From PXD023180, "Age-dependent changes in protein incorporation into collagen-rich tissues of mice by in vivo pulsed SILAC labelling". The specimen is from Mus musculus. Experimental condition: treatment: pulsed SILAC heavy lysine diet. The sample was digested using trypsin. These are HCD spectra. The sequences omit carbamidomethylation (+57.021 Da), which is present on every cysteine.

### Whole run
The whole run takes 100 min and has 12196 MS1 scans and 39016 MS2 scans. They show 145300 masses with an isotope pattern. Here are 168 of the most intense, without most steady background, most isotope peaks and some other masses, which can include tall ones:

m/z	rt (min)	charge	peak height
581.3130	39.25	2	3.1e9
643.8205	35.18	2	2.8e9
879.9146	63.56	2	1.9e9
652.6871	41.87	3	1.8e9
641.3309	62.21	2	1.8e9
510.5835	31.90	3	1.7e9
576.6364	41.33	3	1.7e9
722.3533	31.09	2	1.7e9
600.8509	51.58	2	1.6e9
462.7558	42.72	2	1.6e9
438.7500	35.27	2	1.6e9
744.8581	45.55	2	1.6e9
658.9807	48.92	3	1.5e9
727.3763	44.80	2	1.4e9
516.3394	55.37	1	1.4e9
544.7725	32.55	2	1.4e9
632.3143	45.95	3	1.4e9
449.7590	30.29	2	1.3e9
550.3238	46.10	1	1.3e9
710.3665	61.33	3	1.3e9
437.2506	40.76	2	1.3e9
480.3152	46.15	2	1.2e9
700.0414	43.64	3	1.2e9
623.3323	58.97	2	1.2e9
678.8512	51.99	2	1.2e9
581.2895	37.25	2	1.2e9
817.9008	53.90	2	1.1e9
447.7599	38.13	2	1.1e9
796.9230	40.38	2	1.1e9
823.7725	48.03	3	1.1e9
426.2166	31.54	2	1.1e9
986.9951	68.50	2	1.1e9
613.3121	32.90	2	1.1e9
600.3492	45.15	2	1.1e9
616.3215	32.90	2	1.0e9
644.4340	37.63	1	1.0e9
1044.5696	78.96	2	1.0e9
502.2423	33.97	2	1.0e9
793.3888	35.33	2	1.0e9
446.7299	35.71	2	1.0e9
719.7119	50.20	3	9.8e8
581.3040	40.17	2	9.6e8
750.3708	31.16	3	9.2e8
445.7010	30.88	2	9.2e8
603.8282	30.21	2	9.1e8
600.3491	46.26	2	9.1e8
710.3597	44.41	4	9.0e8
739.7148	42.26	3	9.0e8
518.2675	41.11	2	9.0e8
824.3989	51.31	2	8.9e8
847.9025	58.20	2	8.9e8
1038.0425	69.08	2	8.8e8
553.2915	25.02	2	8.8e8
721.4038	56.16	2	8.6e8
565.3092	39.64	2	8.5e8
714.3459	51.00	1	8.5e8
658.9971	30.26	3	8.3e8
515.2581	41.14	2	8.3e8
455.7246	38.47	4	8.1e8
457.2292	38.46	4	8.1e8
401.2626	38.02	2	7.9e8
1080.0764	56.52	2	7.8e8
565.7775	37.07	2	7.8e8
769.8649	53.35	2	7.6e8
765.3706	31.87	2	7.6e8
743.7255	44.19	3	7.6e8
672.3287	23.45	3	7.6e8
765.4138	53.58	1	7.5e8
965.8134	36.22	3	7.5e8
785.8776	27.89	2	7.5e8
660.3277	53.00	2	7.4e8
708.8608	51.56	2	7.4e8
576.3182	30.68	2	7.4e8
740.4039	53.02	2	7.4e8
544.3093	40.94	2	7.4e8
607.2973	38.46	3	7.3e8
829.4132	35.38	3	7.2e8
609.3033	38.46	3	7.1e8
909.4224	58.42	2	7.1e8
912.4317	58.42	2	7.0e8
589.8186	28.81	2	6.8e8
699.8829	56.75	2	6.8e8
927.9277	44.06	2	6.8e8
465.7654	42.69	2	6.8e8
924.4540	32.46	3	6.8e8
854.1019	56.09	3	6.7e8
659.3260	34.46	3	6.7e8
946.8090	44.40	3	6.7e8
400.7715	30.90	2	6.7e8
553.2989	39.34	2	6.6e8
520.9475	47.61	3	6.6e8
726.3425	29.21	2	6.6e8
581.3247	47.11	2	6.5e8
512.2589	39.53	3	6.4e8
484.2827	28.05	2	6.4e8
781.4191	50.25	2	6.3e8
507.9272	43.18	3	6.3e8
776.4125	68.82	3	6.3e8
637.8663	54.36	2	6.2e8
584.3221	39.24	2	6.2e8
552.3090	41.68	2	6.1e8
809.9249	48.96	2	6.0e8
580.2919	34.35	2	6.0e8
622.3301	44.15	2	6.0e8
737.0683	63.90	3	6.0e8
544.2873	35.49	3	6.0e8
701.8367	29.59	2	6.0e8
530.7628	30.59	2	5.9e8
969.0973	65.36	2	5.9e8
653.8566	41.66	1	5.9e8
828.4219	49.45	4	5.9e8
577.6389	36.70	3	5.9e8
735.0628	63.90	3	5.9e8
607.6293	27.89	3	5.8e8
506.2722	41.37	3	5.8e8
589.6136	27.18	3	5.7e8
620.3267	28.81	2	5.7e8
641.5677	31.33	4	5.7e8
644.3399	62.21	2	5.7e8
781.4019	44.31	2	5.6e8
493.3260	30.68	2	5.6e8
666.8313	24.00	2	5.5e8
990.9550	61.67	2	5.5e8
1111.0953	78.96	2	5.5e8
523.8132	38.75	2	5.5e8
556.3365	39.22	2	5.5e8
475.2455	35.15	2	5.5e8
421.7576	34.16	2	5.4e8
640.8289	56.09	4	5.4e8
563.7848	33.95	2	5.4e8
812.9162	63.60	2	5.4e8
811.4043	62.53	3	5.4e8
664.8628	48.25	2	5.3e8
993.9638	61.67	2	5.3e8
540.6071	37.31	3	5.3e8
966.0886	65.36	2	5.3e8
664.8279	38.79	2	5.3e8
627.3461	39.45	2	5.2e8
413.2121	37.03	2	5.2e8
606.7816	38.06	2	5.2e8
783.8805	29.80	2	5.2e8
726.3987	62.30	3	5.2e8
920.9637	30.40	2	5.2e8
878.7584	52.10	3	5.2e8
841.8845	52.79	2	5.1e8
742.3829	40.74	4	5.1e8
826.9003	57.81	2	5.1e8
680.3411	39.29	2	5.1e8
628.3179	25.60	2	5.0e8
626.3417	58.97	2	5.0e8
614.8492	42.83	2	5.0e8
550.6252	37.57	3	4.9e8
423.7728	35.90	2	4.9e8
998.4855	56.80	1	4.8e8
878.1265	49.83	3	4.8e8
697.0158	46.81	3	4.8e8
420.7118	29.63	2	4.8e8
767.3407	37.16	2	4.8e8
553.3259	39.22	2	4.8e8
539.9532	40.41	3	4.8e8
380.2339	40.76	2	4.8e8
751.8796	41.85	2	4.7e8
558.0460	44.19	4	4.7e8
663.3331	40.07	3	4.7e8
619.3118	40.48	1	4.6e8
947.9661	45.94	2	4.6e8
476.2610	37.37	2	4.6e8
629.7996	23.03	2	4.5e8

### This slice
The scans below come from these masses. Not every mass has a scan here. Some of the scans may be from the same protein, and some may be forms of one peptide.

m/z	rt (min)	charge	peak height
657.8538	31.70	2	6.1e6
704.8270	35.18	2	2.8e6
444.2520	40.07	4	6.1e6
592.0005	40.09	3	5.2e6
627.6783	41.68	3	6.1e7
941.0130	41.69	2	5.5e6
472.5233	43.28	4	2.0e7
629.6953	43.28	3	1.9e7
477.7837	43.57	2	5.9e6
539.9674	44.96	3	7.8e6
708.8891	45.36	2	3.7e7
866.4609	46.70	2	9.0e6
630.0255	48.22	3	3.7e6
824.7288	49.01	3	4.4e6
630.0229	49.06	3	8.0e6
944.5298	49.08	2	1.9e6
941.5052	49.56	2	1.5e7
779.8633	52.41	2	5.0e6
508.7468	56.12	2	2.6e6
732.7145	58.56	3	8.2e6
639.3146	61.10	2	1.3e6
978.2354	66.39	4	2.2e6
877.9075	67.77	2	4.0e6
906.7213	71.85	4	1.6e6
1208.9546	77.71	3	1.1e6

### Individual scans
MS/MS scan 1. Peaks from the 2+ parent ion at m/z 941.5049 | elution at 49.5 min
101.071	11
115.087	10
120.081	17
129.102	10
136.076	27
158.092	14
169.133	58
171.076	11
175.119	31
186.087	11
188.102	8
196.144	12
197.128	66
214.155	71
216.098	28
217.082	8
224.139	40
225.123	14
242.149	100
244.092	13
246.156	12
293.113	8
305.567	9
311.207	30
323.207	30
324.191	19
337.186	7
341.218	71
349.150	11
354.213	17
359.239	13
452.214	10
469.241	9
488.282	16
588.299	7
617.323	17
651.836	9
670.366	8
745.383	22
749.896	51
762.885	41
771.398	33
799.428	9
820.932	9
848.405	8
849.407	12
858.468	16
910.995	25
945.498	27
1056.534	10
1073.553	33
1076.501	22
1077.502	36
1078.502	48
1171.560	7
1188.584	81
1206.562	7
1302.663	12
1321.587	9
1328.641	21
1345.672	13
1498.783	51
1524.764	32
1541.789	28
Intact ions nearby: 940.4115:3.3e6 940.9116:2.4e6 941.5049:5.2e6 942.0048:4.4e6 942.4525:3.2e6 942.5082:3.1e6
Peaks accounted for:
* 175.12 = y1
* 246.16 = y2
* 359.24 = y3
* 488.28 = y4
* 617.32 = y5
* 745.38 = y6
* 858.47 = y7
* 945.50 = y8
* 1073.55 = y9
* 1188.58 = y10
* 1345.67 = y11
* 1541.79 = y13
* 771.40 = y13^2+
* 820.93 = y14^2+
* 242.15 = b2
* 341.22 = b3
* 158.09 = y1-NH3
* 1056.53 = y9-NH3
* 1171.56 = y10-NH3
* 1328.64 = y11-NH3
* 1524.76 = y13-NH3
* 762.89 = y13-NH3^2+
* 224.14 = b2-H2O
* 225.12 = b2-NH3
* 323.21 = b3-H2O
* 324.19 = b3-NH3
* 101.07 = a1
* 214.16 = a2
* 169.13 = internal VP-CO
* 188.10 = internal QS-CO
* 197.13 = internal VP
* 216.10 = internal QS
* 244.09 = internal DQ
* 354.21 = internal PVR[Deamidated]
* 469.24 = internal PVR[Deamidated]D
ID: QLVPVR[Deamidated]DQSLQEELAR
Confidence in the match: 0.90
Protein: Alpha-actinin-2 (Actn2, Q9JI91)

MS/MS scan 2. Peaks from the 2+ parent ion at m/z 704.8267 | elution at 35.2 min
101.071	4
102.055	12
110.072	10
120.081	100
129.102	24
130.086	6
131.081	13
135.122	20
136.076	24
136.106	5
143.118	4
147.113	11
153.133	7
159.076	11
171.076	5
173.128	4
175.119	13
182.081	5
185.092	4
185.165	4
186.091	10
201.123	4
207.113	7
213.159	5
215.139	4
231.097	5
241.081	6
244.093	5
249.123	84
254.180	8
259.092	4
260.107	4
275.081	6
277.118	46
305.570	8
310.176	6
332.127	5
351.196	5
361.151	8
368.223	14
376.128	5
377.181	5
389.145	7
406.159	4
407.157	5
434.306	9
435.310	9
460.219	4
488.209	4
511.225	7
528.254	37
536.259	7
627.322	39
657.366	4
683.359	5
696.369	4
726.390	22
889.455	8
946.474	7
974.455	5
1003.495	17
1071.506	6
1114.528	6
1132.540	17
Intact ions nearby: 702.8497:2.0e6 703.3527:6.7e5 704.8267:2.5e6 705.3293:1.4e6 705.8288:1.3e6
Peaks accounted for:
* 153.13 = y1
* 254.18 = y2
* 368.22 = y3
* 528.25 = y4
* 627.32 = y5
* 726.39 = y6
* 889.46 = y7
* 946.47 = y8
* 1003.50 = y9
* 1132.54 = y10
* 277.12 = b2
* 406.16 = b3
* 135.12 = y1-H2O
* 136.11 = y1-NH3
* 351.20 = y3-NH3
* 511.23 = y4-NH3
* 1114.53 = y10-H2O
* 249.12 = a2
* 231.10 = internal EE-CO
* 241.08 = internal EE-H2O
* 244.09 = internal EGG
* 259.09 = internal EE
* 260.11 = internal VC
* 275.08 = internal CN
* 376.13 = internal CNT
* 377.18 = internal GGYV
* 407.16 = internal EGGY
* 102.06 = imm E
* 120.08 = imm F
* 136.08 = imm Y
ID: FEEGGYVVCNTK[Label:13C(6)]
Confidence in the match: 0.99
Protein: Galectin-9 (Lgals9, O08573)

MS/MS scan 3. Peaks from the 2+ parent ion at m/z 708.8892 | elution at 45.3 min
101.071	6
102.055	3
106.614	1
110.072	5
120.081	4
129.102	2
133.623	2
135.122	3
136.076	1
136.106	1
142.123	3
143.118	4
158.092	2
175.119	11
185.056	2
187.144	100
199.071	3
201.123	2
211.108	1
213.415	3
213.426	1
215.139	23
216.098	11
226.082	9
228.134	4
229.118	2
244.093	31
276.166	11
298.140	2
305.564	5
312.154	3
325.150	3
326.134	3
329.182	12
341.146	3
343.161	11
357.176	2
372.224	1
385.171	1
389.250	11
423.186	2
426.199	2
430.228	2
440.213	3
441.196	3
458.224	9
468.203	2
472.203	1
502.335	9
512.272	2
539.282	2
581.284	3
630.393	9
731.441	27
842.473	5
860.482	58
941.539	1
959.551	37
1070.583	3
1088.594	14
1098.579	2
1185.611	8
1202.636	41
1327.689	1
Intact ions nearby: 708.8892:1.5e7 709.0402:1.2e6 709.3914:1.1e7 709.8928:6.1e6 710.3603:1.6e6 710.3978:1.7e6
Peaks accounted for:
* 175.12 = y1
* 276.17 = y2
* 389.25 = y3
* 502.34 = y4
* 630.39 = y5
* 731.44 = y6
* 860.48 = y7
* 959.55 = y8
* 1088.59 = y9
* 1202.64 = y10
* 215.14 = b2
* 329.18 = b3
* 458.22 = b4
* 158.09 = y1-NH3
* 372.22 = y3-NH3
* 842.47 = y7-H2O
* 941.54 = y8-H2O
* 1070.58 = y9-H2O
* 1185.61 = y10-NH3
* 312.15 = b3-NH3
* 440.21 = b4-H2O
* 441.20 = b4-NH3
* 539.28 = b5-H2O
* 187.14 = a2
* 430.23 = a4
* 201.12 = internal EV-CO
* 211.11 = internal EV-H2O
* 216.10 = internal NE-CO
* 226.08 = internal NE-H2O
* 228.13 = internal IN
* 229.12 = internal EV
* 244.09 = internal NE
* 325.15 = internal NEV-H2O
* 343.16 = internal NEV
* 357.18 = internal INE
* 472.20 = internal NEVE
* 101.07 = imm Q
* 102.06 = imm E
ID: TINEVETQILTR
Confidence in the match: 0.99
Protein: Alpha-actinin-2 (Actn2, Q9JI91)

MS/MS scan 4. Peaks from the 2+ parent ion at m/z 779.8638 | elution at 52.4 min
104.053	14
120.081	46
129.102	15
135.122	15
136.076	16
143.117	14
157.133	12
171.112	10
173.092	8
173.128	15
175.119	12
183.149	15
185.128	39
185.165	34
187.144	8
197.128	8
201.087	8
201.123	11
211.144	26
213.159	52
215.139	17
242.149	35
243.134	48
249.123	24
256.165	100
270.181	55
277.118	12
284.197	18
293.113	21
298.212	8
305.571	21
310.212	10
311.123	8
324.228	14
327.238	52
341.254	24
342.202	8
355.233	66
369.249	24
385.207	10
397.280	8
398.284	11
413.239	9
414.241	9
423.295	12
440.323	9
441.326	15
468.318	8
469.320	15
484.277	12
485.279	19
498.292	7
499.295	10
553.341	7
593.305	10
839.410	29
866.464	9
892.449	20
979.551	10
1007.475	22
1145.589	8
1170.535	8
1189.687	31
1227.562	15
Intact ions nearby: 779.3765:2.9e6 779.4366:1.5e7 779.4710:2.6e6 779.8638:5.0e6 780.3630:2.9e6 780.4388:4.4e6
Peaks accounted for:
* 175.12 = y1
* 593.31 = y5
* 892.45 = y8
* 1007.48 = y9
* 1170.54 = y10
* 1227.56 = y11
* 201.12 = b2
* 173.13 = a2
* 104.05 = imm M
* 120.08 = imm F
* 136.08 = imm Y
ID: ISMGYDLGEAEFAR
Confidence in the match: 0.95
Protein: Alpha-actinin-2 (Actn2, Q9JI91)

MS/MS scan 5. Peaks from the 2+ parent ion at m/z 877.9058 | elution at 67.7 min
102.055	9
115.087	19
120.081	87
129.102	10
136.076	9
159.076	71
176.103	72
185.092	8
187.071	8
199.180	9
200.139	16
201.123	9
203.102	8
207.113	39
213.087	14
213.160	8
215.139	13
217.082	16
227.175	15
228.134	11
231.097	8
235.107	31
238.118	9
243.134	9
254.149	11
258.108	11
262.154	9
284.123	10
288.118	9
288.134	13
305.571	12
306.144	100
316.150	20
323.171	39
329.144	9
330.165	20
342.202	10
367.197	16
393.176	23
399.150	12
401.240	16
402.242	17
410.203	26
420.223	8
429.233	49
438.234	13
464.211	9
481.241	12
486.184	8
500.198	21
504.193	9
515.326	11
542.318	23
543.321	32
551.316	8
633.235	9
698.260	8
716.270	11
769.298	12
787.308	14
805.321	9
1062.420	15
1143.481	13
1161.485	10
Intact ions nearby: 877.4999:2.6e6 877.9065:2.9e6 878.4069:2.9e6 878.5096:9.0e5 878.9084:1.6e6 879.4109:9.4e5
Peaks accounted for:
* 176.10 = y1
* 323.17 = y2
* 410.20 = y3
* 481.24 = y4
* 231.10 = b2
* 633.24 = b6
* 805.32 = b8
* 1062.42 = b10
* 1161.49 = b11
* 159.08 = y1-NH3
* 306.14 = y2-NH3
* 393.18 = y3-NH3
* 464.21 = y4-NH3
* 213.09 = b2-H2O
* 284.12 = b3-H2O
* 399.15 = b4-H2O
* 500.20 = b5-H2O
* 716.27 = b7-H2O
* 787.31 = b8-H2O
* 1143.48 = b11-H2O
* 102.06 = a1
* 203.10 = a2
* 187.07 = internal AD
* 200.14 = internal QV-CO
* 207.11 = internal SF-CO
* 213.16 = internal VI
* 217.08 = internal DT
* 228.13 = internal QV
* 235.11 = internal SF
* 258.11 = internal EQ
* 288.12 = internal TAD
* 329.14 = internal AEQ
* 120.08 = imm F
ID: ETADTDTAEQVIASFR[Deamidated]
Confidence in the match: 0.90
Protein: Alpha-actinin-2 (Actn2, Q9JI91)

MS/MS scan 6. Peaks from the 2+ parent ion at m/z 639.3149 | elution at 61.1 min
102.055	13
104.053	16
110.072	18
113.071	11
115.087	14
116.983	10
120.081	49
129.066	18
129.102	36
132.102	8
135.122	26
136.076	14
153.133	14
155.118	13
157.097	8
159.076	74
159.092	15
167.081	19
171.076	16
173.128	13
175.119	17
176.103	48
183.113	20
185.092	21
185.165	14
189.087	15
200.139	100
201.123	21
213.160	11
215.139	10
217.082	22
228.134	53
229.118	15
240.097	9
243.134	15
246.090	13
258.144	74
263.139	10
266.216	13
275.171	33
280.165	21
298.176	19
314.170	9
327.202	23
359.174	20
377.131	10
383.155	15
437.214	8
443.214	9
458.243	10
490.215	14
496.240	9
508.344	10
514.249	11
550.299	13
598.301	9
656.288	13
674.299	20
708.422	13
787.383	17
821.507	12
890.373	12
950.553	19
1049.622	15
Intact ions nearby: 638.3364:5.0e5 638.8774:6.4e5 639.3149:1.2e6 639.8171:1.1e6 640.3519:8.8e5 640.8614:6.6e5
Peaks accounted for:
* 176.10 = y1
* 275.17 = y2
* 217.08 = b2
* 514.25 = b5
* 890.37 = b9
* 159.08 = y1-NH3
* 258.14 = y2-NH3
* 383.16 = b4-H2O
* 496.24 = b5-H2O
* 189.09 = a2
* 246.09 = internal MGG
* 280.17 = internal PSI-H2O
* 298.18 = internal PSI
* 359.17 = internal IMGG
* 377.13 = internal MGGM
* 104.05 = imm M
ID: TDPSIMGGMIVR[Deamidated]
Confidence in the match: 0.40
Protein: ATP synthase peripheral stalk subunit OSCP, mitochondrial (Atp5po, Q9DB20), if the peptide is right

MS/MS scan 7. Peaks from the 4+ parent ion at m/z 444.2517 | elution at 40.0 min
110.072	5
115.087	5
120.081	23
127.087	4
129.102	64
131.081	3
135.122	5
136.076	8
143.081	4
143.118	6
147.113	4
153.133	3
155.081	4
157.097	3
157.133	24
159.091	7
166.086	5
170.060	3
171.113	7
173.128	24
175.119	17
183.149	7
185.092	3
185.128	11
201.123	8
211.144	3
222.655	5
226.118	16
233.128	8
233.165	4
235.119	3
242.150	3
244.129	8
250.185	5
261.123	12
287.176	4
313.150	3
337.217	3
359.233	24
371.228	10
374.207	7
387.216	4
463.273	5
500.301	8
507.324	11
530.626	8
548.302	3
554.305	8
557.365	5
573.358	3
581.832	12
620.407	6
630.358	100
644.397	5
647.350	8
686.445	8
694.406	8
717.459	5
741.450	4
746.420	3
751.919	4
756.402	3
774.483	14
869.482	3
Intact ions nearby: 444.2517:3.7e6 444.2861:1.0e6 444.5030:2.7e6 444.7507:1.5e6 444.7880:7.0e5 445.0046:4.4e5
Peaks accounted for:
* 175.12 = y1
* 222.66 = y3^2+
* 287.18 = y4^2+
* 387.22 = y6^2+
* 500.30 = y8^2+
* 581.83 = y9^2+
* 630.36 = y10^2+
* 694.41 = y11^2+
* 463.27 = y11^3+
* 751.92 = y12^2+
* 530.63 = y13^3+
* 554.31 = y14^3+
* 185.13 = b2
* 756.40 = y6-NH3
* 869.48 = y7-NH3
* 157.13 = a2
* 374.21 = internal PYI
* 136.08 = imm Y
ID: LASDKPYILAEELRR
Confidence in the match: 0.99
Protein: Alpha-actinin-2 (Actn2, Q9JI91)

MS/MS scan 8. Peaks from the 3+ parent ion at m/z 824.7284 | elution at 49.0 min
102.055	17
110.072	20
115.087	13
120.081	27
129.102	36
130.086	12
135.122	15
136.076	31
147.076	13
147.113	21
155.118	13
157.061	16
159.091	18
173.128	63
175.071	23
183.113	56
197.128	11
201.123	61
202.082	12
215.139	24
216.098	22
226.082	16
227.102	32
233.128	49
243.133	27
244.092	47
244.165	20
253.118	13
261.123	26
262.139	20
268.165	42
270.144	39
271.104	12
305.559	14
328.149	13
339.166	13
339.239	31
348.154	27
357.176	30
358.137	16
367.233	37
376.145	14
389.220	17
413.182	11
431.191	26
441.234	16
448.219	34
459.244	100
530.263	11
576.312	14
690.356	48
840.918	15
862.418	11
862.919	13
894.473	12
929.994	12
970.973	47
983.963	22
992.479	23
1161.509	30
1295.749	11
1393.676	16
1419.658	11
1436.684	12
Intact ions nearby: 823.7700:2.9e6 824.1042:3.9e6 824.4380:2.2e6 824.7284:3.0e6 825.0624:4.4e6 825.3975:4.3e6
Peaks accounted for:
* 147.11 = y1
* 262.14 = y2
* 448.22 = y3
* 576.31 = y4
* 690.36 = y5
* 1436.68 = y11
* 862.42 = y14^2+
* 992.48 = y16^2+
* 201.12 = b2
* 129.10 = y1-H2O
* 130.09 = y1-NH3
* 431.19 = y3-NH3
* 216.10 = y3-NH3^2+
* 1419.66 = y11-NH3
* 983.96 = y16-NH3^2+
* 183.11 = b2-H2O
* 270.14 = b3-H2O
* 357.18 = b4-H2O
* 173.13 = a2
* 348.15 = internal PYS
* 376.15 = internal SSSN
* 102.06 = imm E
* 136.08 = imm Y
* 159.09 = imm W
* 862.92 = y14^2+ iso1
ID: ISSSNPYSTVTMDELR[Deamidated]NKWDK
Confidence in the match: 0.35
Protein: Alpha-actinin-2 (Actn2, Q9JI91), if the peptide is right

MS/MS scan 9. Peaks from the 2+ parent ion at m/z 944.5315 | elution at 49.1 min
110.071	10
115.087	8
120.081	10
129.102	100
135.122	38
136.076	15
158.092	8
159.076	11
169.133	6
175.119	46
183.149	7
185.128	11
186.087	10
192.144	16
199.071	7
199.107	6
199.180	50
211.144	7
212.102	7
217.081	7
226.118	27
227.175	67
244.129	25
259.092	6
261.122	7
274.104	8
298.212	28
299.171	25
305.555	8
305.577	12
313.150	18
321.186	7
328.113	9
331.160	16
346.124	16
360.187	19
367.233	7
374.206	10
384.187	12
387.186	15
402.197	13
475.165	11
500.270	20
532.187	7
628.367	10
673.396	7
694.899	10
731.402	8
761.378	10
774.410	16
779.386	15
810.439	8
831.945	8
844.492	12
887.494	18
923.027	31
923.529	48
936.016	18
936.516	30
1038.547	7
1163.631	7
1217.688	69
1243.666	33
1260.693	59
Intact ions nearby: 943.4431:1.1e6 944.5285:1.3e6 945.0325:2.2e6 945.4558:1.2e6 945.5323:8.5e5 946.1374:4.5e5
Peaks accounted for:
* 175.12 = y1
* 774.41 = y6
* 887.49 = y7
* 1163.63 = y9
* 1260.69 = y10
* 694.90 = y11^2+
* 227.18 = b2
* 298.21 = b3
* 500.27 = b5
* 628.37 = b6
* 158.09 = y1-NH3
* 1243.67 = y10-NH3
* 367.23 = b4-H2O
* 199.18 = a2
* 936.02 = p-NH3^2+
* 274.10 = internal ASD
* 313.15 = internal SDK-H2O
* 331.16 = internal SDK
* 374.21 = internal PYI
* 387.19 = internal LASD
* 402.20 = internal ASDK
* 136.08 = imm Y
* 936.52 = p-NH3^2+ iso1
ID: ILASDKPYILAEELR[Deamidated]R
Confidence in the match: 0.85
Protein: Alpha-actinin-2 (Actn2, Q9JI91)

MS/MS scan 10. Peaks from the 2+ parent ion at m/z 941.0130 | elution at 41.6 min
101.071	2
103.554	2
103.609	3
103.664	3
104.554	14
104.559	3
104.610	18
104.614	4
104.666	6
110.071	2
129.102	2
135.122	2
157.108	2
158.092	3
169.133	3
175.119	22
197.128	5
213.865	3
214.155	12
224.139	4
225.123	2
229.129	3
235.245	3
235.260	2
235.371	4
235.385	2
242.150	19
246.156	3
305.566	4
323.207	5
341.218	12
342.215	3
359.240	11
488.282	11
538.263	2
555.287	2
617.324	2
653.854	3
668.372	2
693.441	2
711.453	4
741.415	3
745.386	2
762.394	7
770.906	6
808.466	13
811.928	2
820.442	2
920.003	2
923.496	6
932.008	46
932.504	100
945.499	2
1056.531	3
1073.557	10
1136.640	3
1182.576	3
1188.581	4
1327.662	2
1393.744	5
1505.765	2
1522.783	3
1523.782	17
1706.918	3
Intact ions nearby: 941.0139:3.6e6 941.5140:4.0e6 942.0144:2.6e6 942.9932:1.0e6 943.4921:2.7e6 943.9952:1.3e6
Against scan 1, the neutral mass is about 0.98 Da lighter. The peaks in common include that scan's y2, y3, y4, y5, y6, y8, y9 and y10. Shifted by that mass, divided by the ion's charge: scan 1's y13^2+ to 770.91, y14^2+ to 820.44.
Peaks accounted for:
* 175.12 = y1
* 246.16 = y2
* 359.24 = y3
* 488.28 = y4
* 617.32 = y5
* 745.39 = y6
* 945.50 = y8
* 1073.56 = y9
* 1188.58 = y10
* 770.91 = y13^2+
* 820.44 = y14^2+
* 242.15 = b2
* 341.22 = b3
* 693.44 = b6
* 808.47 = b7
* 1136.64 = b10
* 1393.74 = b12
* 1522.78 = b13
* 1706.92 = b15
* 157.11 = y1-H2O
* 158.09 = y1-NH3
* 229.13 = y2-NH3
* 342.22 = y3-NH3
* 1056.53 = y9-NH3
* 1327.66 = y11-NH3
* 1523.78 = y13-NH3
* 762.39 = y13-NH3^2+
* 811.93 = y14-NH3^2+
* 224.14 = b2-H2O
* 225.12 = b2-NH3
* 323.21 = b3-H2O
* 1505.77 = b13-NH3
* 101.07 = a1
* 214.16 = a2
* 932.01 = p-H2O^2+
* 932.50 = p-NH3^2+
* 169.13 = internal VP-CO
* 197.13 = internal VP
ID: QLVPVRDQSLQEELAR
Confidence in the match: 0.99
Protein: Alpha-actinin-2 (Actn2, Q9JI91)

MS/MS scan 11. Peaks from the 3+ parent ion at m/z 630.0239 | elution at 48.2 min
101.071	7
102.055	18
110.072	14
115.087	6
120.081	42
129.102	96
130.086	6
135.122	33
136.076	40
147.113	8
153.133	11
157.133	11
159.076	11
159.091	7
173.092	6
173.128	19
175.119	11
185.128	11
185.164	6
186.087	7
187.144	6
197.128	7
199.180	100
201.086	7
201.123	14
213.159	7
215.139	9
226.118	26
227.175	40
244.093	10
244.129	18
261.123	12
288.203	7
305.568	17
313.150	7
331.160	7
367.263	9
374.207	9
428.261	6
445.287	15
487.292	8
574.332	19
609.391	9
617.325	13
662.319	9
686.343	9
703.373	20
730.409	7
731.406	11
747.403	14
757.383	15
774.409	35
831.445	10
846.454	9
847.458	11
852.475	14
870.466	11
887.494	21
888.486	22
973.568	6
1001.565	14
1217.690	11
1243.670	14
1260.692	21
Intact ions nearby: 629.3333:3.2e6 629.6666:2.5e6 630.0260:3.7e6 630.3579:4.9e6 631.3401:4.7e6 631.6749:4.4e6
The same neutral mass as scan 9, in a different charge state. The peaks in common include that scan's b2, y1, y6, y7 and y10.
Peaks accounted for:
* 175.12 = y1
* 445.29 = y3
* 574.33 = y4
* 703.37 = y5
* 774.41 = y6
* 887.49 = y7
* 1260.69 = y10
* 831.45 = y14^2+
* 227.18 = b2
* 888.49 = b8
* 1001.57 = b9
* 428.26 = y3-NH3
* 686.34 = y5-NH3
* 757.38 = y6-NH3
* 1243.67 = y10-NH3
* 870.47 = b8-H2O
* 199.18 = a2
* 973.57 = a9
* 157.13 = internal LA-CO
* 159.08 = internal AS
* 173.09 = internal AE-CO
* 185.13 = internal LA
* 201.09 = internal AE
* 244.13 = internal DK
* 261.12 = internal PY
* 313.15 = internal SDK-H2O
* 331.16 = internal SDK
* 374.21 = internal PYI
* 487.29 = internal PYIL
* 102.06 = imm E
* 136.08 = imm Y
ID: ILASDKPYILAEELR[Deamidated]R
Confidence in the match: 0.75
Close rivals: ILASDKPYILAEELRR[Deamidated], probability 0.15
The peaks do not settle the modification site.
Protein: Alpha-actinin-2 (Actn2, Q9JI91)

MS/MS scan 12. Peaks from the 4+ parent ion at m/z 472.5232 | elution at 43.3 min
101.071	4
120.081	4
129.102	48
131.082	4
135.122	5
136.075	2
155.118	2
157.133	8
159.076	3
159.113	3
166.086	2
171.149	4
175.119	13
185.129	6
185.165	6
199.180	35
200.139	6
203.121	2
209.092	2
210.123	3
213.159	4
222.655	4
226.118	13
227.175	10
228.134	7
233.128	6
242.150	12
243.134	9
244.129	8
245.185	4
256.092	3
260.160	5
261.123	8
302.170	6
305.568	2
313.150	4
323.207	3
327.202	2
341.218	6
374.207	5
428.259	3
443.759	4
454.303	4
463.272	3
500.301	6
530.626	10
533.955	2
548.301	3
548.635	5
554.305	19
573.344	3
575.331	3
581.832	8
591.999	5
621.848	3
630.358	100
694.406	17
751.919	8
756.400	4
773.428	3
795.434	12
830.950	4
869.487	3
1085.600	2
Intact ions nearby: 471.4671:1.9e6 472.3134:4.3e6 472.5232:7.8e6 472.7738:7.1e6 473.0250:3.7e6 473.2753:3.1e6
Relative to scan 9, the neutral mass is about 0.98 Da lighter. Recurring here: scan 9's b2 and y1. Moved by the same mass, divided by the ion's charge: that scan's y6 to 773.43, y11^2+ to 694.41.
Peaks accounted for:
* 175.12 = y1
* 222.66 = y3^2+
* 573.34 = y4
* 773.43 = y6
* 443.76 = y7^2+
* 500.30 = y8^2+
* 581.83 = y9^2+
* 630.36 = y10^2+
* 694.41 = y11^2+
* 463.27 = y11^3+
* 751.92 = y12^2+
* 795.43 = y13^2+
* 530.63 = y13^3+
* 830.95 = y14^2+
* 554.31 = y14^3+
* 592.00 = y15^3+
* 227.18 = b2
* 756.40 = y6-NH3
* 869.49 = y7-NH3
* 621.85 = y10-NH3^2+
* 199.18 = a2
* 131.08 = internal AS-CO
* 157.13 = internal LA-CO
* 159.08 = internal AS
* 185.13 = internal LA
* 233.13 = internal PY-CO
* 243.13 = internal EL
* 244.13 = internal DK
* 261.12 = internal PY
* 374.21 = internal PYI
* 136.08 = imm Y
ID: ILASDKPYILAEELRR
Confidence in the match: 0.99
Protein: Alpha-actinin-2 (Actn2, Q9JI91)

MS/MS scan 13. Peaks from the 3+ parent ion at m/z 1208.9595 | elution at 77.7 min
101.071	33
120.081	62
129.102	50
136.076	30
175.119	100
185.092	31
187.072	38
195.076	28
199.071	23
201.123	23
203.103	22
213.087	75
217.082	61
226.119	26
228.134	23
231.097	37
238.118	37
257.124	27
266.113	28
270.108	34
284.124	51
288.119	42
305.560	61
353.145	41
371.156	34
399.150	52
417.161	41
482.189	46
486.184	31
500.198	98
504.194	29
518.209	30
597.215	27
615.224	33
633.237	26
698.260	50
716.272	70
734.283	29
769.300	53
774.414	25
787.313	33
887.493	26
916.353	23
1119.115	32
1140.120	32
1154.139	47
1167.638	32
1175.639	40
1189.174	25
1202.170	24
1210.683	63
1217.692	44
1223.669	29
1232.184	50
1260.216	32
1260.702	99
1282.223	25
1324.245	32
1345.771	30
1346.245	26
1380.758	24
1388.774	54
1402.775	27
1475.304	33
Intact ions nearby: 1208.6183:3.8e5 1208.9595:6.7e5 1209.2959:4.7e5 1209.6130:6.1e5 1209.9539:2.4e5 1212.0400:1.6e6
Peaks accounted for:
* 175.12 = y1
* 887.49 = y15^2+
* 231.10 = b2
* 417.16 = b4
* 518.21 = b5
* 633.24 = b6
* 734.28 = b7
* 213.09 = b2-H2O
* 284.12 = b3-H2O
* 399.15 = b4-H2O
* 500.20 = b5-H2O
* 615.22 = b6-H2O
* 716.27 = b7-H2O
* 787.31 = b8-H2O
* 916.35 = b9-H2O
* 203.10 = a2
* 270.11 = internal TAD-H2O
* 288.12 = internal TAD
* 120.08 = imm F
* 136.08 = imm Y
ID: ETADTDTAEQ[Deamidated]VIASFRILASDKPYILAEELRR with an M+2 precursor
Confidence in the match: 0.40
Close rivals: ETADTDTAEQVIASFRILASDKPYILAEELRR with an M+3 precursor, probability 0.20
The extra dalton could be deamidation or an isotope peak.
Protein: Alpha-actinin-2 (Actn2, Q9JI91), if the peptide is right

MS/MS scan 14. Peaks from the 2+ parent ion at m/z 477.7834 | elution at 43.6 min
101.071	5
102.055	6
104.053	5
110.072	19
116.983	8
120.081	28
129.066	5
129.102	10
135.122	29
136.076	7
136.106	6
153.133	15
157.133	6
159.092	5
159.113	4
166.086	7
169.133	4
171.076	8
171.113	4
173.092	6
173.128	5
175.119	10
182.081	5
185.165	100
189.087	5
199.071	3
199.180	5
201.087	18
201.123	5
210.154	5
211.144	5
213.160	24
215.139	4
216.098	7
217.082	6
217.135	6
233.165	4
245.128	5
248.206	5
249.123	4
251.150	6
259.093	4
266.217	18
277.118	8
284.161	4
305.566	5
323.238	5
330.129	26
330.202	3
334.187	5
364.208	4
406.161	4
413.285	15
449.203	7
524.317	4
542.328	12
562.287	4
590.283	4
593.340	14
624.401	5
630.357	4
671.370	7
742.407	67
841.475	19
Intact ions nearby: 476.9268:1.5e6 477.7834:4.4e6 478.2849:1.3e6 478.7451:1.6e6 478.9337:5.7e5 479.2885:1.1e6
Peaks accounted for:
* 153.13 = y1
* 266.22 = y2
* 413.29 = y3
* 542.33 = y4
* 671.37 = y5
* 742.41 = y6
* 841.48 = y7
* 213.16 = b2
* 135.12 = y1-H2O
* 136.11 = y1-NH3
* 248.21 = y2-H2O
* 524.32 = y4-H2O
* 185.17 = a2
* 171.11 = internal VA
* 173.09 = internal AE-CO
* 201.09 = internal AE
* 249.12 = internal EF-CO
* 259.09 = internal EE
* 277.12 = internal EF
* 330.13 = internal AEE
* 406.16 = internal EEF
* 102.06 = imm E
* 120.08 = imm F
ID: IVAEEFLK[Label:13C(6)]
Confidence in the match: 0.99
Protein: Actin-related protein 2/3 complex subunit 4 (Arpc4, P59999)

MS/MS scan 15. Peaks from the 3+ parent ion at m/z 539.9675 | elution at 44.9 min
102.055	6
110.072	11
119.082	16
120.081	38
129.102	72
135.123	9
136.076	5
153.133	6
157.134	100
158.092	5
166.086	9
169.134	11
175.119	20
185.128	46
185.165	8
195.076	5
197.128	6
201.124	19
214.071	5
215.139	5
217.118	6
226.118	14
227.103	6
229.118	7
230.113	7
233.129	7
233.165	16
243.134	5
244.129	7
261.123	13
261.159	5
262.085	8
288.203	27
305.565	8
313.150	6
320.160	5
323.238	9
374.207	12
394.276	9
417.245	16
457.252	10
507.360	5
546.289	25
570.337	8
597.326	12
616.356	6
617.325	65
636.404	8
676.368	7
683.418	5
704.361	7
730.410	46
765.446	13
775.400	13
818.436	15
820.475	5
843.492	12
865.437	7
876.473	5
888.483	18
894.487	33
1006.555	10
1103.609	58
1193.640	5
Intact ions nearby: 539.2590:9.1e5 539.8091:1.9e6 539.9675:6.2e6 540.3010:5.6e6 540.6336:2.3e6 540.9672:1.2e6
Compared with scan 7, the neutral mass is about 156.10 Da lighter. Shared peaks include scan 7's b2 and y1. Shifted by that mass, divided by the ion's charge: scan 7's y11^2+ to 616.36 (y10^2+ here).
Peaks accounted for:
* 175.12 = y1
* 288.20 = y2
* 417.25 = y3
* 546.29 = y4
* 617.33 = y5
* 730.41 = y6
* 843.49 = y7
* 1006.56 = y8
* 1103.61 = y9
* 616.36 = y10^2+
* 185.13 = b2
* 775.40 = b7
* 888.48 = b8
* 158.09 = y1-NH3
* 157.13 = a2
* 215.14 = internal EL-CO
* 233.13 = internal PY-CO
* 243.13 = internal EL
* 244.13 = internal DK
* 261.12 = internal PY
* 374.21 = internal PYI
* 102.06 = imm E
* 136.08 = imm Y
ID: LASDKPYILAEELR
Confidence in the match: 0.99
Protein: Alpha-actinin-2 (Actn2, Q9JI91)

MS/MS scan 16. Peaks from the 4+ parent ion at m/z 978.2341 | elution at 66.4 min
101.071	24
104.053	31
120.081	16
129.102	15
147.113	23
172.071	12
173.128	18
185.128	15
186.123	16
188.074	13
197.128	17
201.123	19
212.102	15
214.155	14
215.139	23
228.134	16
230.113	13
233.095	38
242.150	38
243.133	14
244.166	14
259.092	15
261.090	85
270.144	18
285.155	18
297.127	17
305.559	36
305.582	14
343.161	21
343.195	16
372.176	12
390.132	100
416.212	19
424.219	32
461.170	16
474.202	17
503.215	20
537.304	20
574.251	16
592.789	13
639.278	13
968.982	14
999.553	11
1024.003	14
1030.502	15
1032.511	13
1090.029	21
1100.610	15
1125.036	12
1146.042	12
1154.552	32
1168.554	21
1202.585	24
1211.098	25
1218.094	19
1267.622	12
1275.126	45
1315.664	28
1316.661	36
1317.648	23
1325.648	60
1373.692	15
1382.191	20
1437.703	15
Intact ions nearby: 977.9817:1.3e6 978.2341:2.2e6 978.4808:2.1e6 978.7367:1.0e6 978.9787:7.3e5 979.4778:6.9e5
Peaks accounted for:
* 147.11 = y1
* 424.22 = y3
* 537.30 = y4
* 1032.51 = y16^2+
* 1090.03 = y17^2+
* 1154.55 = y18^2+
* 1211.10 = y19^2+
* 1275.13 = y21^2+
* 1325.65 = y22^2+
* 1382.19 = y23^2+
* 261.09 = b2
* 390.13 = b3
* 503.22 = b4
* 574.25 = b5
* 129.10 = y1-H2O
* 1024.00 = y16-NH3^2+
* 1146.04 = y18-NH3^2+
* 1202.59 = y19-NH3^2+
* 1437.70 = y24-H2O^2+
* 233.10 = a2
* 173.13 = internal SI-CO
* 185.13 = internal IA
* 197.13 = internal IT-H2O
* 201.12 = internal SI
* 212.10 = internal TGA-H2O
* 214.16 = internal QL-CO
* 215.14 = internal IT
* 228.13 = internal NI
* 230.11 = internal TGA
* 242.15 = internal QL
* 243.13 = internal EI
* 259.09 = internal EE
* 343.20 = internal ITGA
* 372.18 = internal EEI
* 101.07 = imm Q
* 104.05 = imm M
ID: MEEIARSSIQ[Deamidated]ITGALEDQMNQLKQYEHNIINYK with an M+1 precursor
Confidence in the match: 0.50
Close rivals: MEEIARSSIQITGALEDQMNQLKQYEHNIINYK with an M+2 precursor, probability 0.40
The extra dalton could be deamidation or an isotope peak.
Protein: Alpha-actinin-2 (Actn2, Q9JI91)

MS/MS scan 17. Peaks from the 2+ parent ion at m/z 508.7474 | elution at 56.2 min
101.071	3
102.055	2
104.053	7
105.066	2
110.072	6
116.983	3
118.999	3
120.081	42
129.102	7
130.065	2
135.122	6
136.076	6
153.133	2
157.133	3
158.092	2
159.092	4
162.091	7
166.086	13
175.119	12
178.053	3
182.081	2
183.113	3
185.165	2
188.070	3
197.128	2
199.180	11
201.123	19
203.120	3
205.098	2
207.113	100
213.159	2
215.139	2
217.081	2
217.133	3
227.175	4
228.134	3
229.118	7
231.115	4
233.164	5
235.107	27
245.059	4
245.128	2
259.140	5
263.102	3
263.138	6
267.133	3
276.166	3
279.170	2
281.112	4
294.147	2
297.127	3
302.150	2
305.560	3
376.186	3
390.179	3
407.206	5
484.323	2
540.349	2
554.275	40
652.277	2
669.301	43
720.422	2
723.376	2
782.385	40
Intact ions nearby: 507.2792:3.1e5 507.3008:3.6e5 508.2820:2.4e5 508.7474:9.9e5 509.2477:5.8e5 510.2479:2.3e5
Peaks accounted for:
* 175.12 = y1
* 276.17 = y2
* 407.21 = y3
* 554.28 = y4
* 669.30 = y5
* 782.39 = y6
* 235.11 = b2
* 158.09 = y1-NH3
* 259.14 = y2-NH3
* 390.18 = y3-NH3
* 652.28 = y5-NH3
* 207.11 = a2
* 201.12 = internal ID-CO
* 229.12 = internal ID
* 263.10 = internal DF
* 376.19 = internal FID
* 104.05 = imm M
* 120.08 = imm F
ID: SFIDFMTR
Confidence in the match: 0.99
Protein: Alpha-actinin-2 (Actn2, Q9JI91)

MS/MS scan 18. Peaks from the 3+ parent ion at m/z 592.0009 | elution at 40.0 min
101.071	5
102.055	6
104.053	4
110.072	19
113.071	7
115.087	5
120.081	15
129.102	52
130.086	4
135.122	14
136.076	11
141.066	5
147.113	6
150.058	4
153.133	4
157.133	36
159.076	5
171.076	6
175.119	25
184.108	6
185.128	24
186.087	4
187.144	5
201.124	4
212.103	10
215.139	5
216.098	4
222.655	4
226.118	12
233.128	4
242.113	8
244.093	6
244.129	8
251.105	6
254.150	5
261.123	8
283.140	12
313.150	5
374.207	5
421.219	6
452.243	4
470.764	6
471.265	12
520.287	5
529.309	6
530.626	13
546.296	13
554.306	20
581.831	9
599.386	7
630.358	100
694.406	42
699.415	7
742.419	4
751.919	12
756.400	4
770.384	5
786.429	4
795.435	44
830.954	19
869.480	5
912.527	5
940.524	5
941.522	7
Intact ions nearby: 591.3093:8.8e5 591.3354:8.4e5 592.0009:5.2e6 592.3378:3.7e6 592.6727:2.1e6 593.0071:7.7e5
Same neutral mass as scan 7, at another charge and at about the same time. Recurring here: that scan's y1, y3^2+, y9^2+, y10^2+, y11^2+, y12^2+, y13^3+ and y14^3+.
Peaks accounted for:
* 175.12 = y1
* 222.66 = y3^2+
* 581.83 = y9^2+
* 630.36 = y10^2+
* 694.41 = y11^2+
* 751.92 = y12^2+
* 795.44 = y13^2+
* 530.63 = y13^3+
* 830.95 = y14^2+
* 554.31 = y14^3+
* 185.13 = b2
* 756.40 = y6-NH3
* 869.48 = y7-NH3
* 786.43 = y13-H2O^2+
* 254.15 = b3-H2O
* 157.13 = a2
* 141.07 = internal AS-H2O
* 159.08 = internal AS
* 233.13 = internal PY-CO
* 244.13 = internal DK
* 261.12 = internal PY
* 374.21 = internal PYI
* 102.06 = imm E
* 136.08 = imm Y
ID: LASDKPYILAEELRR
Confidence in the match: 0.99
Protein: Alpha-actinin-2 (Actn2, Q9JI91)

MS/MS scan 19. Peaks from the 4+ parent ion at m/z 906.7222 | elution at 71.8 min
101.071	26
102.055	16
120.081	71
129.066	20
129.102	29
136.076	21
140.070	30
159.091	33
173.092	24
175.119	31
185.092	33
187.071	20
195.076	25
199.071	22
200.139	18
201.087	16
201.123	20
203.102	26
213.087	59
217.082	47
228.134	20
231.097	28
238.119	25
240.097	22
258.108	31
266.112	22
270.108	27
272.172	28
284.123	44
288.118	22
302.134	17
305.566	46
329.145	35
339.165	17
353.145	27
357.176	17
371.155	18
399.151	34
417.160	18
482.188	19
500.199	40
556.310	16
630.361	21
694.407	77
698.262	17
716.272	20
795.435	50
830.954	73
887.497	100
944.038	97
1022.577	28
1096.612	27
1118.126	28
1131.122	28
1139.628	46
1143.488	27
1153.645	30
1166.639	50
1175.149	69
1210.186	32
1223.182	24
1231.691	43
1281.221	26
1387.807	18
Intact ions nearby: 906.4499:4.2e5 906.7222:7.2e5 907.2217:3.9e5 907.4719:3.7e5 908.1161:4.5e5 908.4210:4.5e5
Peaks accounted for:
* 175.12 = y1
* 630.36 = y10^2+
* 1387.81 = y11
* 694.41 = y11^2+
* 795.44 = y13^2+
* 830.95 = y14^2+
* 887.50 = y15^2+
* 944.04 = y16^2+
* 231.10 = b2
* 302.13 = b3
* 417.16 = b4
* 213.09 = b2-H2O
* 284.12 = b3-H2O
* 399.15 = b4-H2O
* 500.20 = b5-H2O
* 716.27 = b7-H2O
* 1143.49 = b11-H2O
* 102.06 = a1
* 203.10 = a2
* 173.09 = internal TA
* 187.07 = internal AD
* 199.07 = internal DT-H2O
* 200.14 = internal QV-CO
* 201.09 = internal AE
* 217.08 = internal DT
* 228.13 = internal QV
* 240.10 = internal EQ-H2O
* 258.11 = internal EQ
* 270.11 = internal TAD-H2O
* 288.12 = internal TAD
* 329.15 = internal AEQ
* 339.17 = internal EQV-H2O
* 357.18 = internal EQV
* 101.07 = imm Q
* 120.08 = imm F
* 136.08 = imm Y
ID: ETADTDTAEQVIASFRILASDKPYILAEELRR with an M+2 precursor
Confidence in the match: 0.65
Close rivals: ETADTDTAEQ[Deamidated]VIASFRILASDKPYILAEELRR with an M+1 precursor, probability 0.25
The extra dalton could be deamidation or an isotope peak.
Protein: Alpha-actinin-2 (Actn2, Q9JI91)

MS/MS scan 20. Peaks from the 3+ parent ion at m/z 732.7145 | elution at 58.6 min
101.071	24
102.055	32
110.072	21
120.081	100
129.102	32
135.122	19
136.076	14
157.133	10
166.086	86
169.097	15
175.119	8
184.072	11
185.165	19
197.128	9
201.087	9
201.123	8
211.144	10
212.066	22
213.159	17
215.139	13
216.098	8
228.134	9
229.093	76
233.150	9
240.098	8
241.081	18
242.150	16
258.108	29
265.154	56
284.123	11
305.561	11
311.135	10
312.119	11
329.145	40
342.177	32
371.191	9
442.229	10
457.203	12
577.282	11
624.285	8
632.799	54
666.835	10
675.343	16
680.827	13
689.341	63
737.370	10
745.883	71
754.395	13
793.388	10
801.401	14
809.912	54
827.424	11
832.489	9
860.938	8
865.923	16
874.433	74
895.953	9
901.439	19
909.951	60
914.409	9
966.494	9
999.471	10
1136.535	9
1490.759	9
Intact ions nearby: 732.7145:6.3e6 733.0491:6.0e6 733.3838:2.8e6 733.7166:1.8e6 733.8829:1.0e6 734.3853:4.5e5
Peaks accounted for:
* 166.09 = y1
* 265.15 = y2
* 229.09 = b2
* 342.18 = b3
* 457.20 = b4
* 827.42 = b7
* 999.47 = b9
* 1136.54 = b10
* 632.80 = b11^2+
* 689.34 = b12^2+
* 1490.76 = b13
* 745.88 = b13^2+
* 809.91 = b14^2+
* 874.43 = b15^2+
* 909.95 = b16^2+
* 966.49 = b17^2+
* 212.07 = b2-NH3
* 624.29 = b11-NH3^2+
* 680.83 = b12-NH3^2+
* 737.37 = b13-NH3^2+
* 801.40 = b14-NH3^2+
* 865.92 = b15-NH3^2+
* 901.44 = b16-NH3^2+
* 185.17 = internal LV-CO
* 201.09 = internal EA
* 213.16 = internal LV
* 228.13 = internal NI
* 240.10 = internal QE-H2O
* 242.15 = internal QL
* 258.11 = internal QE
* 311.14 = internal QEA-H2O
* 329.15 = internal QEA
* 371.19 = internal IQE
* 442.23 = internal IQEA
* 101.07 = imm Q
* 102.06 = imm E
* 110.07 = imm H
* 120.08 = imm F
ID: NNIDKLEGDHQLIQEALVF
Confidence in the match: 0.99
Protein: Alpha-actinin-2 (Actn2, Q9JI91)

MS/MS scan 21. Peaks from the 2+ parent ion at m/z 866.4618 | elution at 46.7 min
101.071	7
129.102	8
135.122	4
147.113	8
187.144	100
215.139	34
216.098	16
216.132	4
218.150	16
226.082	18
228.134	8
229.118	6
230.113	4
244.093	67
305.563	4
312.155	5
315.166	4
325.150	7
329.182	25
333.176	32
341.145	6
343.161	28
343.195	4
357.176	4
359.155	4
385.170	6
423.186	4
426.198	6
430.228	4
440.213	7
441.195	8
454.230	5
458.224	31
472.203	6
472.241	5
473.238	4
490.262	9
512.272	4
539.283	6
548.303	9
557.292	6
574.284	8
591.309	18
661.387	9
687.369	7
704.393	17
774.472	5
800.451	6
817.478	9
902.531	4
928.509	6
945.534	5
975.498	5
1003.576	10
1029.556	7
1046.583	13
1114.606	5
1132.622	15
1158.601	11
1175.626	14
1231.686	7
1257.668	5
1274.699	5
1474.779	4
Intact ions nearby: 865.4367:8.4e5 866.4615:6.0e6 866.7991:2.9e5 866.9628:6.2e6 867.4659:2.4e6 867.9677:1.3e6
Compared with scan 3, the neutral mass is about 315.15 Da heavier. Recurring here: that scan's b2, b3 and b4. Shifted by that mass: scan 3's y1 to 490.26 (y4 here), y2 to 591.31 (y5 here), y3 to 704.39 (y6 here), y4 to 817.48 (y7 here), y5 to 945.53 (y8 here).
Peaks accounted for:
* 147.11 = y1
* 218.15 = y2
* 333.18 = y3
* 490.26 = y4
* 591.31 = y5
* 704.39 = y6
* 817.48 = y7
* 945.53 = y8
* 1046.58 = y9
* 1175.63 = y10
* 1274.70 = y11
* 215.14 = b2
* 329.18 = b3
* 458.22 = b4
* 557.29 = b5
* 129.10 = y1-H2O
* 315.17 = y3-H2O
* 473.24 = y4-NH3
* 574.28 = y5-NH3
* 687.37 = y6-NH3
* 800.45 = y7-NH3
* 928.51 = y8-NH3
* 1029.56 = y9-NH3
* 1158.60 = y10-NH3
* 1257.67 = y11-NH3
* 312.16 = b3-NH3
* 440.21 = b4-H2O
* 441.20 = b4-NH3
* 539.28 = b5-H2O
* 187.14 = a2
* 430.23 = a4
* 216.10 = internal NE-CO
* 226.08 = internal NE-H2O
* 228.13 = internal IN
* 229.12 = internal EV
* 230.11 = internal TQ
* 244.09 = internal NE
* 325.15 = internal NEV-H2O
* 341.15 = internal ETQ-H2O
* 343.16 = internal NEV
* 343.20 = internal TQI
* 357.18 = internal INE
* 359.16 = internal ETQ
* 472.20 = internal NEVE
* 472.24 = internal ETQI
* 101.07 = imm Q
ID: TINEVETQILTR[Deamidated]DAK
Confidence in the match: 0.90
Protein: Alpha-actinin-2 (Actn2, Q9JI91)

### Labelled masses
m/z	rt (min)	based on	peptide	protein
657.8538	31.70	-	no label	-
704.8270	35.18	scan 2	FEEGGYVVCNTK[Label:13C(6)]	Lgals9
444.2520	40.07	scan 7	LASDKPYILAEELRR	Actn2
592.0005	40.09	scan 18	LASDKPYILAEELRR	Actn2
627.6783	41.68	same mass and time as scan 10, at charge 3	QLVPVRDQSLQEELAR	Actn2
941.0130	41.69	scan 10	QLVPVRDQSLQEELAR	Actn2
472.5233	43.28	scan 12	ILASDKPYILAEELRR	Actn2
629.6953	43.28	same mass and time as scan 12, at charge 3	ILASDKPYILAEELRR	Actn2
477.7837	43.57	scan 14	IVAEEFLK[Label:13C(6)]	Arpc4
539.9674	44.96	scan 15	LASDKPYILAEELR	Actn2
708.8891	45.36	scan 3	TINEVETQILTR	Actn2
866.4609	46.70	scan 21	TINEVETQILTR[Deamidated]DAK	Actn2
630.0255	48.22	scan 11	ILASDKPYILAEELR[Deamidated]R (site uncertain)	Actn2
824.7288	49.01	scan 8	ISSSNPYSTVTMDELR[Deamidated]NKWDK (only a guess)	Actn2, if the peptide is right
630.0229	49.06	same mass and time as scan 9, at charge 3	ILASDKPYILAEELR[Deamidated]R	Actn2
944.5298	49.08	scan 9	ILASDKPYILAEELR[Deamidated]R	Actn2
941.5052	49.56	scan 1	QLVPVR[Deamidated]DQSLQEELAR	Actn2
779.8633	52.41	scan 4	ISMGYDLGEAEFAR	Actn2
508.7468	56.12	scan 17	SFIDFMTR	Actn2
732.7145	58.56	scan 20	NNIDKLEGDHQLIQEALVF	Actn2
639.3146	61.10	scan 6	TDPSIMGGMIVR[Deamidated] (only a guess)	Atp5po, if the peptide is right
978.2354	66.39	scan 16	MEEIARSSIQ[Deamidated]ITGALEDQMNQLKQYEHNIINYK with an M+1 precursor (uncertain)	Actn2
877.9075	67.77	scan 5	ETADTDTAEQVIASFR[Deamidated]	Actn2
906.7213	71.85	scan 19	ETADTDTAEQVIASFRILASDKPYILAEELRR with an M+2 precursor (uncertain)	Actn2
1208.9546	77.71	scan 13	ETADTDTAEQ[Deamidated]VIASFRILASDKPYILAEELRR with an M+2 precursor (only a guess)	Actn2, if the peptide is right

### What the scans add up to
- Scans 1, 3, 4, 5, 7, 9, 10, 11, 12, 15, 16, 17, 18, 19, 20 and 21: 12 peptides of Alpha-actinin-2 (Actn2, Q9JI91). These scans cover residues 616-631, 657-708, 734-748, 783-796 and 813-852 of its 894 residues. Scans 8 and 13 may belong here too.